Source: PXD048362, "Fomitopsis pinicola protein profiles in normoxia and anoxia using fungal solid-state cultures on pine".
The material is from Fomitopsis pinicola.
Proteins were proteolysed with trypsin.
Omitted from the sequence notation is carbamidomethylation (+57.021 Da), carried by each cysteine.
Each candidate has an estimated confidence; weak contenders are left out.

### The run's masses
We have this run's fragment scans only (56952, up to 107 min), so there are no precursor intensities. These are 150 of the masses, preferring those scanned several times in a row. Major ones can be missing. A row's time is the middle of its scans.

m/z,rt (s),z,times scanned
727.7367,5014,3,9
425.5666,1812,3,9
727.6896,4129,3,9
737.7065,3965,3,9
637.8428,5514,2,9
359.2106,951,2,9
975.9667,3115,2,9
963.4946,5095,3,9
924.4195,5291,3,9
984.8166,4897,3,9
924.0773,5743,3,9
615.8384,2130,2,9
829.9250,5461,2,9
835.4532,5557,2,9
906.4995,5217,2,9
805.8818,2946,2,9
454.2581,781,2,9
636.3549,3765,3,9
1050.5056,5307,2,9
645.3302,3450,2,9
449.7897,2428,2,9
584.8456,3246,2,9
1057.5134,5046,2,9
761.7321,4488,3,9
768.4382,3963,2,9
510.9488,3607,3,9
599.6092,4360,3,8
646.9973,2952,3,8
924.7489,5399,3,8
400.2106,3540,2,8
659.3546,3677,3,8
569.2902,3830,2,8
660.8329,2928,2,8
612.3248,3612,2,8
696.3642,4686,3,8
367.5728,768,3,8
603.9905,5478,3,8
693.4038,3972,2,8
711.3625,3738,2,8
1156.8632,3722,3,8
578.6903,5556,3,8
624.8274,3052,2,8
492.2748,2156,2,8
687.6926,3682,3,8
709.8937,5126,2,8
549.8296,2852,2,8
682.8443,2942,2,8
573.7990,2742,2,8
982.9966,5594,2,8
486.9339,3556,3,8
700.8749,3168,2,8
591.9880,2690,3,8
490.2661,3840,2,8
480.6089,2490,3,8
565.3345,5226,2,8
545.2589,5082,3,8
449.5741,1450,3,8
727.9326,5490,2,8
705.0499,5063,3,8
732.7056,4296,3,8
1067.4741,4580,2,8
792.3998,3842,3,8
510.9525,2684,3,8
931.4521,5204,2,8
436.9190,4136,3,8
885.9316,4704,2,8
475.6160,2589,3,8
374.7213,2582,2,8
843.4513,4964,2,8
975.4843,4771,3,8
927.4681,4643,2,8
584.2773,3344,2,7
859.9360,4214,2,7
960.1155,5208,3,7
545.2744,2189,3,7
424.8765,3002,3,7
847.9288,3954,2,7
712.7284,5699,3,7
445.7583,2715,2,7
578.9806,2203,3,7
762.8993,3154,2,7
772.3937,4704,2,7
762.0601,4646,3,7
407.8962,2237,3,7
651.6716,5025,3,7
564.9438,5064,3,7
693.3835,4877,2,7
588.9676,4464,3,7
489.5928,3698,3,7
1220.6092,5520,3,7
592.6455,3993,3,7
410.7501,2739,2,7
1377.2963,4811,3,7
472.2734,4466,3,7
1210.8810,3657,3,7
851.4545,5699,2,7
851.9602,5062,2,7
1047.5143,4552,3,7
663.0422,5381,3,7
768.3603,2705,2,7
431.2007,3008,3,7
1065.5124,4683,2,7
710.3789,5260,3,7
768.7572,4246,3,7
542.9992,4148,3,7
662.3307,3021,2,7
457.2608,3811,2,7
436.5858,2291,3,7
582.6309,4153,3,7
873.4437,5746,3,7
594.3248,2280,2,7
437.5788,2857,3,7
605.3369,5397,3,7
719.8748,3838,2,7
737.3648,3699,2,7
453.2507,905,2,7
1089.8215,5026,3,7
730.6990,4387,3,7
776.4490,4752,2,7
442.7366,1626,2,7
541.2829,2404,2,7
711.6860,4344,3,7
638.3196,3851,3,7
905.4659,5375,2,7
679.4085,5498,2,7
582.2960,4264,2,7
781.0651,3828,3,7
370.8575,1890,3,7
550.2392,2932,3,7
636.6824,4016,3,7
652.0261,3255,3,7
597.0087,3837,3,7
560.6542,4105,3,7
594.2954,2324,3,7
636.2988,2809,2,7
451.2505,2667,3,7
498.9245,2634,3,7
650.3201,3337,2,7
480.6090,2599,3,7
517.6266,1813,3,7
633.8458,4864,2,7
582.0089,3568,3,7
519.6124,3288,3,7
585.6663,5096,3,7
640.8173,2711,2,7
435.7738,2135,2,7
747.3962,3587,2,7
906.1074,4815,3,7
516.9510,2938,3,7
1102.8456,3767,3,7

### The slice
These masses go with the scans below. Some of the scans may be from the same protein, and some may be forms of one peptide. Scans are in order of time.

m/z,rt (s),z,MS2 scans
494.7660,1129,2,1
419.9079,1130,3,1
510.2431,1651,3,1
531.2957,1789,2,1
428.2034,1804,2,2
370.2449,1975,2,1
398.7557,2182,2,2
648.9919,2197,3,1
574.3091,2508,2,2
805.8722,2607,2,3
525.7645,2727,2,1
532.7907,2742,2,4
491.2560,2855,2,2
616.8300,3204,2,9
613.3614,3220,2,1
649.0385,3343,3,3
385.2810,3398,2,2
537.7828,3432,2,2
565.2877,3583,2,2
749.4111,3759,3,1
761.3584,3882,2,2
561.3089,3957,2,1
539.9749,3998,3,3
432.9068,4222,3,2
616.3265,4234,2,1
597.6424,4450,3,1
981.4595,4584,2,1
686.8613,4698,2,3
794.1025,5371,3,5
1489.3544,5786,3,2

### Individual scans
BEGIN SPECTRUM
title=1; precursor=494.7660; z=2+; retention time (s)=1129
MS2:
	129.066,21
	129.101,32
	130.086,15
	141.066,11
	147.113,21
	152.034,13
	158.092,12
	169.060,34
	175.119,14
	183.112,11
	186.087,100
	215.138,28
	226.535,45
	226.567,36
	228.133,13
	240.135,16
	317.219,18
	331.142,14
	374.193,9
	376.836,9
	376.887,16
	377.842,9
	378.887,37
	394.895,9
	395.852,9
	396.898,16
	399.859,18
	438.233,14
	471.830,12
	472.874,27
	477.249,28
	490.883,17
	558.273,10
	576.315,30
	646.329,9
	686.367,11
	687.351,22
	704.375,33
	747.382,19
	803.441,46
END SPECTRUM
Proposed peptide: GQVQVCAVK [99%]
From: Chaperonin GroL (FOMPIDRAFT_1025637, S8DXD9, Fomitopsis schrenkii)
Ions assigned:
mz,ion
186.087,b2
803.441,y7
169.060,b2-NH3
704.375,y6
129.101,y1-H2O
576.315,y5
477.249,y4
687.351,y6-NH3
147.113,y1
317.219,y3
130.086,y1-NH3
331.142,int(VCA)
228.133,int(QV)
158.092,a2

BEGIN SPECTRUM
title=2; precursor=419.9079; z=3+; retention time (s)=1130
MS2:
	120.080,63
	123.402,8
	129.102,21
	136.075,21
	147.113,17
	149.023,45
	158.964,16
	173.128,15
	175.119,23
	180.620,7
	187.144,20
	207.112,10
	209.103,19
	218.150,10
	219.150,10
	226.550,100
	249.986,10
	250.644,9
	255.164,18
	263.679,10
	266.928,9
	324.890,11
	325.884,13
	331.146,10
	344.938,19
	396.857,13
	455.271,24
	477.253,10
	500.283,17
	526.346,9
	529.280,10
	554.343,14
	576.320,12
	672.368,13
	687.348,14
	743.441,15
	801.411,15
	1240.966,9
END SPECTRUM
Against scan 1, the neutral mass is about 269.18 Da heavier. The peaks in common include that scan's y1, y4 and y5. Moved by the same mass: that scan's b2 to 455.271 (b4 here).
Proposed peptide: LRGQVQVCAVK [90%]
From: Chaperonin GroL (FOMPIDRAFT_1025637, S8DXD9, Fomitopsis schrenkii)
Ions assigned:
mz,ion
455.271,b4
129.102,y1-H2O
147.113,y1
554.343,b5
687.348,y6-NH3
576.320,y5
477.253,y4
526.346,a5

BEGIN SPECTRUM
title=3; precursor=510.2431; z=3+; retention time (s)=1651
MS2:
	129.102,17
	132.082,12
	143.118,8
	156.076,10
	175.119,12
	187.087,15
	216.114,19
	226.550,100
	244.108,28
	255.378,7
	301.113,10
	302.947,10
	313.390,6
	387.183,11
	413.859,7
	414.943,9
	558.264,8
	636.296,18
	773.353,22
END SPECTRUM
Proposed peptide: GWVANDIHSESASR [90%]
From: Glycoside hydrolase family 92 protein (FOMPIDRAFT_161389, S8E8T9, Fomitopsis schrenkii)
Ions assigned:
mz,ion
244.108,b2
773.353,y7
216.114,a2
636.296,y6
175.119,y1
387.183,y7++
301.113,int(AND)
558.264,y10++

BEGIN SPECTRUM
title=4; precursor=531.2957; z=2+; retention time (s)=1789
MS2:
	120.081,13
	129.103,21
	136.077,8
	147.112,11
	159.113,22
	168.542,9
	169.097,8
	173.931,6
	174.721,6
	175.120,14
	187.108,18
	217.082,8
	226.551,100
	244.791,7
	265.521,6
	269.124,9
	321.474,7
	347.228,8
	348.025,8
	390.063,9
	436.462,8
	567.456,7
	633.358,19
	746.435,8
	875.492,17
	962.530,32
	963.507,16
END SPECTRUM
Proposed peptide: VSELNATSLK [99%]
From: Enoyl reductase (ER) domain-containing protein (FOMPIDRAFT_1125780, S8E1Z0, Fomitopsis schrenkii)
Ions assigned:
mz,ion
962.530,y9
159.113,a2
129.103,y1-H2O
633.358,y6
187.108,b2
875.492,y8
147.112,y1
169.097,b2-H2O
347.228,y3
746.435,y7

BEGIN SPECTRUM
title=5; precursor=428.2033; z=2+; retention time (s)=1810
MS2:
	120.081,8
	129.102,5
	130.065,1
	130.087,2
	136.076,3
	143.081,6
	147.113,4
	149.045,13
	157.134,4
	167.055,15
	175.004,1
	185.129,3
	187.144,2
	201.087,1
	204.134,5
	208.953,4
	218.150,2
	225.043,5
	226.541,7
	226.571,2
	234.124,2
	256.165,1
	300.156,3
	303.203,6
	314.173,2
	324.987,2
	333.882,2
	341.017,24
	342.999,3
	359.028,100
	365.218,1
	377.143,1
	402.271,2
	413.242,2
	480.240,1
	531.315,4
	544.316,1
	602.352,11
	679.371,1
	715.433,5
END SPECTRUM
Proposed peptide: NFNDFAK [90%]
From: Acid phosphatase (FOMPIDRAFT_1170659, S8DQ23, Fomitopsis schrenkii)
Ions assigned:
mz,ion
120.081,imm(F)
129.102,y1-H2O
147.113,y1
234.124,a2
130.087,y1-NH3
218.150,y2
480.240,y4
365.218,y3

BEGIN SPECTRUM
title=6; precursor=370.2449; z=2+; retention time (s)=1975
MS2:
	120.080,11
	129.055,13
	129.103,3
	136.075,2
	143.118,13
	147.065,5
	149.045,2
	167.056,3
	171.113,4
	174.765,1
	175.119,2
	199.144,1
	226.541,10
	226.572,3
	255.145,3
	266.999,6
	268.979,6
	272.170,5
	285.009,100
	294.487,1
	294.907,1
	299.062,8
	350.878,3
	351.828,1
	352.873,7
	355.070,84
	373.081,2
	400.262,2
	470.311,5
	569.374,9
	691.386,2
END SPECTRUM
Proposed peptide: GIVVVPR [60%]
From: NADP-dependent oxidoreductase domain-containing protein (FOMPIDRAFT_86917, S8EHC8, Fomitopsis schrenkii), if the peptide is right
Ions assigned:
mz,ion
143.118,a2
569.374,y5
470.311,y4
272.170,y2
171.113,b2
255.145,y2-NH3
175.119,y1

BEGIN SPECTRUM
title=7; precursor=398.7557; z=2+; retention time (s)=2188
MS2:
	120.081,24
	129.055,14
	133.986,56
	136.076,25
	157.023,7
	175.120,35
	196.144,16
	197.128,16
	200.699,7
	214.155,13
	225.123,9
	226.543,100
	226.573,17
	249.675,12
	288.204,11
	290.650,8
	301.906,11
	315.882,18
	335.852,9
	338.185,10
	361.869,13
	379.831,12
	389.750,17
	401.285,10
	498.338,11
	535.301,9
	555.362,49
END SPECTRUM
Proposed peptide: QLGPIIR [90%]
From: RNA helicase (FOMPIDRAFT_48557, S8F5C1, Fomitopsis schrenkii)
Ions assigned:
mz,ion
555.362,y5
175.120,y1
389.750,precursor-H2O++
214.155,a2
249.675,y4++
498.338,y4
288.204,y2
401.285,y3
225.123,b2-NH3

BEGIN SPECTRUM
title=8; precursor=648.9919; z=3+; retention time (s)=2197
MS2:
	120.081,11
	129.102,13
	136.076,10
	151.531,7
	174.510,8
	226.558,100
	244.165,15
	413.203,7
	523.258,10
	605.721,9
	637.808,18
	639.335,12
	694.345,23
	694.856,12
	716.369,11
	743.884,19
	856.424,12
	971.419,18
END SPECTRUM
Proposed peptide: EDTIVLNGDGSKDAIQNR [60%]
From: Chaperonin GroL (FOMPIDRAFT_1025637, S8DXD9, Fomitopsis schrenkii), if the peptide is right
Ions assigned:
mz,ion
694.345,y13++
743.884,y14++
637.808,y12++
716.369,y6

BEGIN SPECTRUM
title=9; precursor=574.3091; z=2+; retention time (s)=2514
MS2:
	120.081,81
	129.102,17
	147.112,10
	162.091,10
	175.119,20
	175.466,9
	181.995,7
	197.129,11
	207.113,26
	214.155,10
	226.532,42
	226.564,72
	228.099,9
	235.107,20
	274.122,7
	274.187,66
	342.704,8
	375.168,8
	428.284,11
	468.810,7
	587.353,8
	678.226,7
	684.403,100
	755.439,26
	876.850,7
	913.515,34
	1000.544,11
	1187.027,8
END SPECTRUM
Proposed peptide: FSGTAPVVDVR [99%]
From: Glycoside hydrolase family 92 protein (FOMPIDRAFT_161389, S8E8T9, Fomitopsis schrenkii)
Ions assigned:
mz,ion
684.403,y6
120.081,imm(F)
274.187,y2
913.515,y9
755.439,y7
207.113,a2
175.119,y1
235.107,b2
1000.544,y10
197.129,int(PV)
375.168,b4-H2O
587.353,y5
342.704,y6++

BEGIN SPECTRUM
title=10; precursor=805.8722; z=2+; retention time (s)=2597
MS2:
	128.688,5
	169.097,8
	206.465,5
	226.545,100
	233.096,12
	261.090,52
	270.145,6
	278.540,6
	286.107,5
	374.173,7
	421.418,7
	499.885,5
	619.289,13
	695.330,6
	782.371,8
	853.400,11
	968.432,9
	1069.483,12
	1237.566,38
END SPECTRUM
Proposed peptide: none found

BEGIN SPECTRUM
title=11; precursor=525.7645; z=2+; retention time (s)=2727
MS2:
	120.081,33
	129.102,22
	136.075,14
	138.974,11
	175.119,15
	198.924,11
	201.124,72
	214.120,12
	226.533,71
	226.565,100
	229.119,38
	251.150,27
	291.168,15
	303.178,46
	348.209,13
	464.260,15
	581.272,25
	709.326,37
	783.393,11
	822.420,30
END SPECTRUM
Proposed peptide: DLLQYDQR [99%]
From: RNA helicase (FOMPIDRAFT_48557, S8F5C1, Fomitopsis schrenkii)
Ions assigned:
mz,ion
201.124,a2
303.178,y2
229.119,b2
709.326,y5
822.420,y6
581.272,y4
175.119,y1
136.075,imm(Y)

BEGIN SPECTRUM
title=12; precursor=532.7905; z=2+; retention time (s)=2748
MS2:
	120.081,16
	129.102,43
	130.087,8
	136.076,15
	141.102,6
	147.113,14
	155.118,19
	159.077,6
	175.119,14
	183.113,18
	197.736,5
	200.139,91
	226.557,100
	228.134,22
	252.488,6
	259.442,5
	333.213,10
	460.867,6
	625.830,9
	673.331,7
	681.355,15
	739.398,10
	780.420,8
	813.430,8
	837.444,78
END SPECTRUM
Proposed peptide: NIGVSNFSVK [99%]
From: NADP-dependent oxidoreductase domain-containing protein (FOMPIDRAFT_86917, S8EHC8, Fomitopsis schrenkii)
Ions assigned:
mz,ion
200.139,a2
837.444,y8
129.102,y1-H2O
228.134,b2
120.081,imm(F)
681.355,y6
147.113,y1
333.213,y3
130.087,y1-NH3
780.420,y7

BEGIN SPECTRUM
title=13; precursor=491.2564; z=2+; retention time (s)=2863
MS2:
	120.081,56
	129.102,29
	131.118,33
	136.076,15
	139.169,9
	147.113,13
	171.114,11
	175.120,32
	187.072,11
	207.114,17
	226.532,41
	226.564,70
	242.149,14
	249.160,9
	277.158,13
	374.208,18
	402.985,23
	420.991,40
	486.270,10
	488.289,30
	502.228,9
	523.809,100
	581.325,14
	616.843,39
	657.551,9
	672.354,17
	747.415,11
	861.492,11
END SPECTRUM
Proposed peptide: none found

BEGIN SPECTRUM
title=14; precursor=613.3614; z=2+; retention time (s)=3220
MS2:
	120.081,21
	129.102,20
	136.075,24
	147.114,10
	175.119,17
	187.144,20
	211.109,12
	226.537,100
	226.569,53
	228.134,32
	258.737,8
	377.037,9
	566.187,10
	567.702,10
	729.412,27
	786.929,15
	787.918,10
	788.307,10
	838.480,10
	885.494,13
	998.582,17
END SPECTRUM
Proposed peptide: VQLGVPLTAAEK [90%]
From: GmrSD restriction endonucleases N-terminal domain-containing protein (DAEQUDRAFT_728072, A0A165PIT6, Daedalea quercina)
Ions assigned:
mz,ion
228.134,b2
729.412,y7
129.102,y1-H2O
998.582,y10
885.494,y9
211.109,b2-NH3
147.114,y1

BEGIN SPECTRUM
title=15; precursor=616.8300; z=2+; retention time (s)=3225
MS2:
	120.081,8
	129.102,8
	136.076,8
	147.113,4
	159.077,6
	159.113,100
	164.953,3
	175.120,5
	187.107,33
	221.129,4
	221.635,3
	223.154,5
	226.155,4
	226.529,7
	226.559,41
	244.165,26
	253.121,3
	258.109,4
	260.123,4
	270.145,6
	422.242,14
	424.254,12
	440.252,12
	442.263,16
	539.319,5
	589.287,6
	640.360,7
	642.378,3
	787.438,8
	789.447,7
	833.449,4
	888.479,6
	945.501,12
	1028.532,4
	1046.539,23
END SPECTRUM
Proposed peptide: no peptide assigned

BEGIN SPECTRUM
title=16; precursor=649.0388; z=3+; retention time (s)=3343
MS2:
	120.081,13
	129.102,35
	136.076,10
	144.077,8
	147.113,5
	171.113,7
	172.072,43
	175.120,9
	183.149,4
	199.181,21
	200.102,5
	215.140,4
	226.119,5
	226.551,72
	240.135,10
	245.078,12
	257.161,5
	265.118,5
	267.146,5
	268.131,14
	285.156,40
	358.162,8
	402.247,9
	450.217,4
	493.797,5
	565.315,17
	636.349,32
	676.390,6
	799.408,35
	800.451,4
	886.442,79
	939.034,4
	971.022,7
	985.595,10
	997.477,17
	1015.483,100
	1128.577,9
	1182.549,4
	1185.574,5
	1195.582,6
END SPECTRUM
Proposed peptide: AQKVEFEKPLVLLSESK [90%]
From: Chaperonin GroL (FOMPIDRAFT_1025637, S8DXD9, Fomitopsis schrenkii)
Ions assigned:
mz,ion
129.102,y1-H2O
120.081,imm(F)
985.595,y9
676.390,y6
200.102,b2
147.113,y1
800.451,y14-H2O++
450.217,y4

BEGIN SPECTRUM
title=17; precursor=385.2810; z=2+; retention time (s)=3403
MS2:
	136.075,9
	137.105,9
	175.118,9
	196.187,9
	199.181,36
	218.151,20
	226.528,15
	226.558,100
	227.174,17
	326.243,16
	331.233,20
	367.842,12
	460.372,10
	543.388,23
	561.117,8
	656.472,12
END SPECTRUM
Proposed peptide: LLIVLAK [75%]
From: Uncharacterized protein (DAEQUDRAFT_743914, A0A165SLQ8, Daedalea quercina), if the peptide is right
Ions assigned:
mz,ion
199.181,a2
543.388,y5
218.151,y2
331.233,y3
227.174,b2
326.243,int(LIV)
656.472,y6

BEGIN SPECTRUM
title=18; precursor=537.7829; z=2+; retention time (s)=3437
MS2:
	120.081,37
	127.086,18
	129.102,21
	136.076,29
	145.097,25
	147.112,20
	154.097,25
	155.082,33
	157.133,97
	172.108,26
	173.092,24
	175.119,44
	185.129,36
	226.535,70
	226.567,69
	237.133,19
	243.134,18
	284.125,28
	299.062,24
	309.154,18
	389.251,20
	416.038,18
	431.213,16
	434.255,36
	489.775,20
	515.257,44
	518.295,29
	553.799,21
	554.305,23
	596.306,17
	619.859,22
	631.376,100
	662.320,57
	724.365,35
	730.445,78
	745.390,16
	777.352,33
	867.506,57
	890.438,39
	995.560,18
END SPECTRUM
Proposed peptide: AILDFPNER [99%]
From: RNA helicase (FOMPIDRAFT_48557, S8F5C1, Fomitopsis schrenkii)
Ions assigned:
mz,ion
157.133,a2
662.320,y5
175.119,y1
515.257,y4
890.438,y7
120.081,imm(F)
185.129,b2
777.352,y6
Looks chimeric with: QATAIEQHVLETLR, 3+, precursor 536.96. Ions: y3 389.251, y4 518.295, y5 631.376, y6 730.445, y7 867.506, y8 995.560

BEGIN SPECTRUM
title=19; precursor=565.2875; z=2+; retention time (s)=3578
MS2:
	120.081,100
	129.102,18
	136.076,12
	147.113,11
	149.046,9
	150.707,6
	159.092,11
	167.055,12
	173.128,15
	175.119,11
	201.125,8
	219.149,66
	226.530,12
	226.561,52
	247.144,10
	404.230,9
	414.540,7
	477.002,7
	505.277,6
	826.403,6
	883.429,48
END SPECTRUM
Proposed peptide: FVGSFSTWAK [99%]
From: Uncharacterized protein (DAEQUDRAFT_730553, A0A165MWB1, Daedalea quercina)
Ions assigned:
mz,ion
120.081,imm(F)
219.149,a2
883.429,y8
129.102,y1-H2O
159.092,imm(W)
147.113,y1
247.144,b2
404.230,y3
201.125,y2-NH3
505.277,y4
826.403,y7

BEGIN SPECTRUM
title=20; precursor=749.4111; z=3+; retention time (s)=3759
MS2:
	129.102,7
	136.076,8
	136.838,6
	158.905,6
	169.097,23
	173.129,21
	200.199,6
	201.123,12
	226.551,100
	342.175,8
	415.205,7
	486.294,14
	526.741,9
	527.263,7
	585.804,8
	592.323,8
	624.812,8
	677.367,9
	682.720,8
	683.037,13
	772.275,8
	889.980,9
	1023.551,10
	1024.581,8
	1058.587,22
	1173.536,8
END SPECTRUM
Proposed peptide: VTPAVNQVELHPYLAQPELK [60%]
From: NADP-dependent oxidoreductase domain-containing protein (FOMPIDRAFT_86917, S8EHC8, Fomitopsis schrenkii), if the peptide is right
Ions assigned:
mz,ion
1058.587,y9
173.129,a2
486.294,y4
201.123,b2
1023.551,y18++
889.980,y15++
136.076,imm(Y)
342.175,int(VNQ)
129.102,y1-H2O

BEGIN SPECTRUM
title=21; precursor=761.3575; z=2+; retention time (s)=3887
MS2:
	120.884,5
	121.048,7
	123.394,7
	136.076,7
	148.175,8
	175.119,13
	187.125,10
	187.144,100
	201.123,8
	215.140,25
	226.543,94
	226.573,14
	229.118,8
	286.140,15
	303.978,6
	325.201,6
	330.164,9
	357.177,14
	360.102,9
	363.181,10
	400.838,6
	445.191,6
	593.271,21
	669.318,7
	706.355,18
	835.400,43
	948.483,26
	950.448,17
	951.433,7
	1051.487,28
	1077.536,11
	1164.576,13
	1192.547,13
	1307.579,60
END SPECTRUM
Proposed peptide: TIDDEIEITEGMR [99%]
From: Chaperonin GroL (FOMPIDRAFT_1025637, S8DXD9, Fomitopsis schrenkii)
Ions assigned:
mz,ion
187.144,a2
1307.579,y11
835.400,y7
948.483,y8
215.140,b2
593.271,y5
706.355,y6
1192.547,y10
175.119,y1
1077.536,y9
363.181,y3
330.164,b3
360.102,int(DDE)
229.118,int(ID)
201.123,int(ID-CO)
669.318,b6-H2O
445.191,b4

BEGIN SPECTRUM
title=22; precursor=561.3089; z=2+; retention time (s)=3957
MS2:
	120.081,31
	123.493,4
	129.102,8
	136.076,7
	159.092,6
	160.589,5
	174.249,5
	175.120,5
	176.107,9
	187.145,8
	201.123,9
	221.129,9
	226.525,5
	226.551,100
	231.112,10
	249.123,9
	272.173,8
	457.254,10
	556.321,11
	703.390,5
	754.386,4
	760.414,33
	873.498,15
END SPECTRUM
Proposed peptide: FTLGFVANPR [99%]
From: RNA helicase (FOMPIDRAFT_48557, S8F5C1, Fomitopsis schrenkii)
Ions assigned:
mz,ion
760.414,y7
120.081,imm(F)
873.498,y8
556.321,y5
231.112,b2-H2O
457.254,y4
221.129,a2
249.123,b2
272.173,y2
703.390,y6
175.120,y1

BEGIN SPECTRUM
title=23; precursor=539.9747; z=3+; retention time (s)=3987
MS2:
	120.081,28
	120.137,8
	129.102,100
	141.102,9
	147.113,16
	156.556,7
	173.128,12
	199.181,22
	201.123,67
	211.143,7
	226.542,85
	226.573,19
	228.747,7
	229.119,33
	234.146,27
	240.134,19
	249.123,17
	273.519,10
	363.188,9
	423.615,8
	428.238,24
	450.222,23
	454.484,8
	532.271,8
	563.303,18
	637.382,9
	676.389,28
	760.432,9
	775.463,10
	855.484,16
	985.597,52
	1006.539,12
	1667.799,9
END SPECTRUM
Against scan 16, this peptide measures about 327.19 Da lighter. Recurring here: scan 16's y1, y4, y6 and y9.
Proposed peptide: VEFEKPLVLLSESK [99%]
From: Chaperonin GroL (FOMPIDRAFT_1025637, S8DXD9, Fomitopsis schrenkii)
Ions assigned:
mz,ion
129.102,y1-H2O
201.123,a2
985.597,y9
229.119,b2
120.081,imm(F)
676.389,y6
234.146,y2
450.222,y4
563.303,y5
147.113,y1
775.463,y7
363.188,y3
211.143,int(PL)

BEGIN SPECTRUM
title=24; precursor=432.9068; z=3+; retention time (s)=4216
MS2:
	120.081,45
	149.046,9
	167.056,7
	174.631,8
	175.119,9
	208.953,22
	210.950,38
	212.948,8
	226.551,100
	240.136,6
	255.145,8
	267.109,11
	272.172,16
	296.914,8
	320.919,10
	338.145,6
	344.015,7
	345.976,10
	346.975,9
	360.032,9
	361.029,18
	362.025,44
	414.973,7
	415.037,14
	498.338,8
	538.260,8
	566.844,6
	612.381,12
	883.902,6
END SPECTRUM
Proposed peptide: HEASIFNLLPR [99%]
From: Protein kinase domain-containing protein (FOMPIDRAFT_1116483, S8FPT0, Fomitopsis schrenkii)
Ions assigned:
mz,ion
120.081,imm(F)
272.172,y2
612.381,y5
267.109,b2
175.119,y1
498.338,y4
255.145,y2-NH3
538.260,b5
338.145,b3

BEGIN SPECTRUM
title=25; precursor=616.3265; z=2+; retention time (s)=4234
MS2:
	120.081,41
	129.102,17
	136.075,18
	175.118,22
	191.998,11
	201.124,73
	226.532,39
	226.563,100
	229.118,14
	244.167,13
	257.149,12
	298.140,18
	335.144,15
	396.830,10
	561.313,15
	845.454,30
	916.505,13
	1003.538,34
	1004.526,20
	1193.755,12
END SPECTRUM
Proposed peptide: DISAGNLLLCR [99%]
From: Protein kinase domain-containing protein (FOMPIDRAFT_86274, S8EUX0, Fomitopsis schrenkii)
Ions assigned:
mz,ion
201.124,a2
1003.538,y9
845.454,y7
175.118,y1
298.140,b3-H2O
335.144,y2
561.313,y4
229.118,b2
916.505,y8

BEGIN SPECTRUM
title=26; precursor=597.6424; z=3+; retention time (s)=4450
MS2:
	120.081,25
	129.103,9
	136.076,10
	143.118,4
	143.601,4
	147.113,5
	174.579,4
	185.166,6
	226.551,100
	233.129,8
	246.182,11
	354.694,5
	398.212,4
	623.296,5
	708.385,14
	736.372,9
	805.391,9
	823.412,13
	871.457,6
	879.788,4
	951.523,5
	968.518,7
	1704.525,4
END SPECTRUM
Proposed peptide: FDRGFISPYFVTDVK [99%]
From: Chaperonin GroL (FOMPIDRAFT_1025637, S8DXD9, Fomitopsis schrenkii)
Ions assigned:
mz,ion
120.081,imm(F)
708.385,y6
823.412,b7
246.182,y2
136.076,imm(Y)
805.391,b7-H2O
129.103,y1-H2O
736.372,b6
968.518,y8
871.457,y7
623.296,b5
354.694,y6++
147.113,y1

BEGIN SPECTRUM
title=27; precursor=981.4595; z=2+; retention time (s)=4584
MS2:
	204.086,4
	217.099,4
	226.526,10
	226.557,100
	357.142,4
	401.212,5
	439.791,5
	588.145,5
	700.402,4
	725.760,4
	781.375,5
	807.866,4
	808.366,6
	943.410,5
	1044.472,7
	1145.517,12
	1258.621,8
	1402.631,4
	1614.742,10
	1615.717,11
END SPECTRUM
Proposed peptide: FSLPDGSLTTYDTYPER [90%]
From: Uncharacterized protein (DAEQUDRAFT_743914, A0A165SLQ8, Daedalea quercina)
Ions assigned:
mz,ion
1145.517,y9
1614.742,y14
1044.472,y8
808.366,y14++ M+1
401.212,y3
943.410,y7
807.866,y14++
1402.631,y12
357.142,int(PDGS)
217.099,b2-H2O

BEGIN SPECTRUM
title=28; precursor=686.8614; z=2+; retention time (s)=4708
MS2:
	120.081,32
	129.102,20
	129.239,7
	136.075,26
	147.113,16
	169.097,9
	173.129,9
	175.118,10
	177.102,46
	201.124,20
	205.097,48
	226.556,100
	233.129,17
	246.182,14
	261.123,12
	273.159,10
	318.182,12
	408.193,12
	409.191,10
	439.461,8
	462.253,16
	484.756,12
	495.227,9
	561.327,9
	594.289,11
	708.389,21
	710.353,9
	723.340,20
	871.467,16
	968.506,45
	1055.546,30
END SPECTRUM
Relative to scan 26, the neutral mass is about 418.20 Da lighter. The peaks in common include scan 26's y1, y2, y6, y7 and y8. Moved by the same mass: scan 26's b5 to 205.097 (b2 here), b6 to 318.182 (b3 here).
Proposed peptide: GFISPYFVTDVK [99%]
From: Chaperonin GroL (FOMPIDRAFT_1025637, S8DXD9, Fomitopsis schrenkii)
Ions assigned:
mz,ion
205.097,b2
177.102,a2
968.506,y8
120.081,imm(F)
1055.546,y9
136.075,imm(Y)
708.389,y6
723.340,int(PYFVTD)
129.102,y1-H2O
201.124,int(IS)
233.129,int(PY-CO)
871.467,y7
462.253,y4
147.113,y1
246.182,y2
408.193,int(PYF)
261.123,int(PY)
484.756,y8++
318.182,b3
173.129,int(IS-CO)
495.227,int(SPYF)
561.327,y5

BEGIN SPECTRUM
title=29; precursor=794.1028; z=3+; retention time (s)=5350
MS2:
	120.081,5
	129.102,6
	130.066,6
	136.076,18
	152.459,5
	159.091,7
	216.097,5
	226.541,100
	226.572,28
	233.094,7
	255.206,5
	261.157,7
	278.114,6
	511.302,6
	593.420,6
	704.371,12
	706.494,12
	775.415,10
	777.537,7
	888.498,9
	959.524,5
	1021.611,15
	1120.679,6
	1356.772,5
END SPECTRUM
Proposed peptide: RPLLIIAEDVDGEALAACLVNK [90%]
From: Chaperonin GroL (FOMPIDRAFT_1025637, S8DXD9, Fomitopsis schrenkii)
Ions assigned:
mz,ion
1021.611,b9
704.371,y6
706.494,b6
775.415,y7
888.498,y8
777.537,b7
261.157,y2
511.302,b9++
1120.679,b10
129.102,y1-H2O
593.420,b5
959.524,y9

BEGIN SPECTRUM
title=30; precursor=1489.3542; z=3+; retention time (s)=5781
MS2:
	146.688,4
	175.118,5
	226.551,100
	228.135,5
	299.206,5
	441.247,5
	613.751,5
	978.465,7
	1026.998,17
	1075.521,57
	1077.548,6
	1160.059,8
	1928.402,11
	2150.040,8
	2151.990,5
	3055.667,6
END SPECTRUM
Proposed peptide: unknown

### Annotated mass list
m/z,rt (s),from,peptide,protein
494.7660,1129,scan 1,GQVQVCAVK,Chaperonin GroL (S8DXD9)
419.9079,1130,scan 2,LRGQVQVCAVK,Chaperonin GroL (S8DXD9)
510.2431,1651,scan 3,GWVANDIHSESASR,Glycoside hydrolase family 92 protein (S8E8T9)
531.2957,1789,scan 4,VSELNATSLK,Enoyl reductase (ER) domain-containing protein (S8E1Z0)
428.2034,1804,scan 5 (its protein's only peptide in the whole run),NFNDFAK,Acid phosphatase (S8DQ23) (rests on one peptide)
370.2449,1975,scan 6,GIVVVPR (uncertain),"NADP-dependent oxidoreductase domain-containing protein (S8EHC8), if the peptide is right"
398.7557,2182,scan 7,QLGPIIR,RNA helicase (S8F5C1)
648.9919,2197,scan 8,EDTIVLNGDGSKDAIQNR (uncertain),"Chaperonin GroL (S8DXD9), if the peptide is right"
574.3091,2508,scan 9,FSGTAPVVDVR,Glycoside hydrolase family 92 protein (S8E8T9)
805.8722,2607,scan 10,no label,-
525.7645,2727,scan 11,DLLQYDQR,RNA helicase (S8F5C1)
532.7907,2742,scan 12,NIGVSNFSVK,NADP-dependent oxidoreductase domain-containing protein (S8EHC8)
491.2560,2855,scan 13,no label,-
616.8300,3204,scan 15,no label,-
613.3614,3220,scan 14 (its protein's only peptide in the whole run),VQLGVPLTAAEK,GmrSD restriction endonucleases N-terminal domain-containing protein (A0A165PIT6) (rests on one peptide)
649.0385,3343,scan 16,AQKVEFEKPLVLLSESK,Chaperonin GroL (S8DXD9)
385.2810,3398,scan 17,LLIVLAK (uncertain),"Uncharacterized protein (A0A165SLQ8), if the peptide is right"
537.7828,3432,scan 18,AILDFPNER,RNA helicase (S8F5C1)
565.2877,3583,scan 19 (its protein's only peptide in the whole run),FVGSFSTWAK,Uncharacterized protein (A0A165MWB1) (rests on one peptide)
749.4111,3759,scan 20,VTPAVNQVELHPYLAQPELK (uncertain),"NADP-dependent oxidoreductase domain-containing protein (S8EHC8), if the peptide is right"
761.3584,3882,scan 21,TIDDEIEITEGMR,Chaperonin GroL (S8DXD9)
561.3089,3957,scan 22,FTLGFVANPR,RNA helicase (S8F5C1)
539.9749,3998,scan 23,VEFEKPLVLLSESK,Chaperonin GroL (S8DXD9)
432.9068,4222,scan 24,HEASIFNLLPR,Protein kinase domain-containing protein (S8FPT0)
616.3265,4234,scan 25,DISAGNLLLCR,Protein kinase domain-containing protein (S8EUX0)
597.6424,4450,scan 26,FDRGFISPYFVTDVK,Chaperonin GroL (S8DXD9)
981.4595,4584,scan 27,FSLPDGSLTTYDTYPER,Uncharacterized protein (A0A165SLQ8)
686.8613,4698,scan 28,GFISPYFVTDVK,Chaperonin GroL (S8DXD9)
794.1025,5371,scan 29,RPLLIIAEDVDGEALAACLVNK,Chaperonin GroL (S8DXD9)
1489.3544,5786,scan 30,no label,-

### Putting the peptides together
- Scans 1, 2, 16, 21, 23, 26, 28 and 29: 8 peptides of Chaperonin GroL (FOMPIDRAFT_1025637, S8DXD9, Fomitopsis schrenkii). These scans cover residues 208-252 and 271-303 of its 585 residues. Scan 8 may belong here too.
- Scans 3 and 9: 2 peptides of Glycoside hydrolase family 92 protein (FOMPIDRAFT_161389, S8E8T9, Fomitopsis schrenkii). These scans cover residues 285-295 and 506-519 of its 772 residues.
- Scans 7, 11, 18 and 22: 4 peptides of RNA helicase (FOMPIDRAFT_48557, S8F5C1, Fomitopsis schrenkii). These scans cover residues 695-701, 746-754 and 882-899 of its 1003 residues.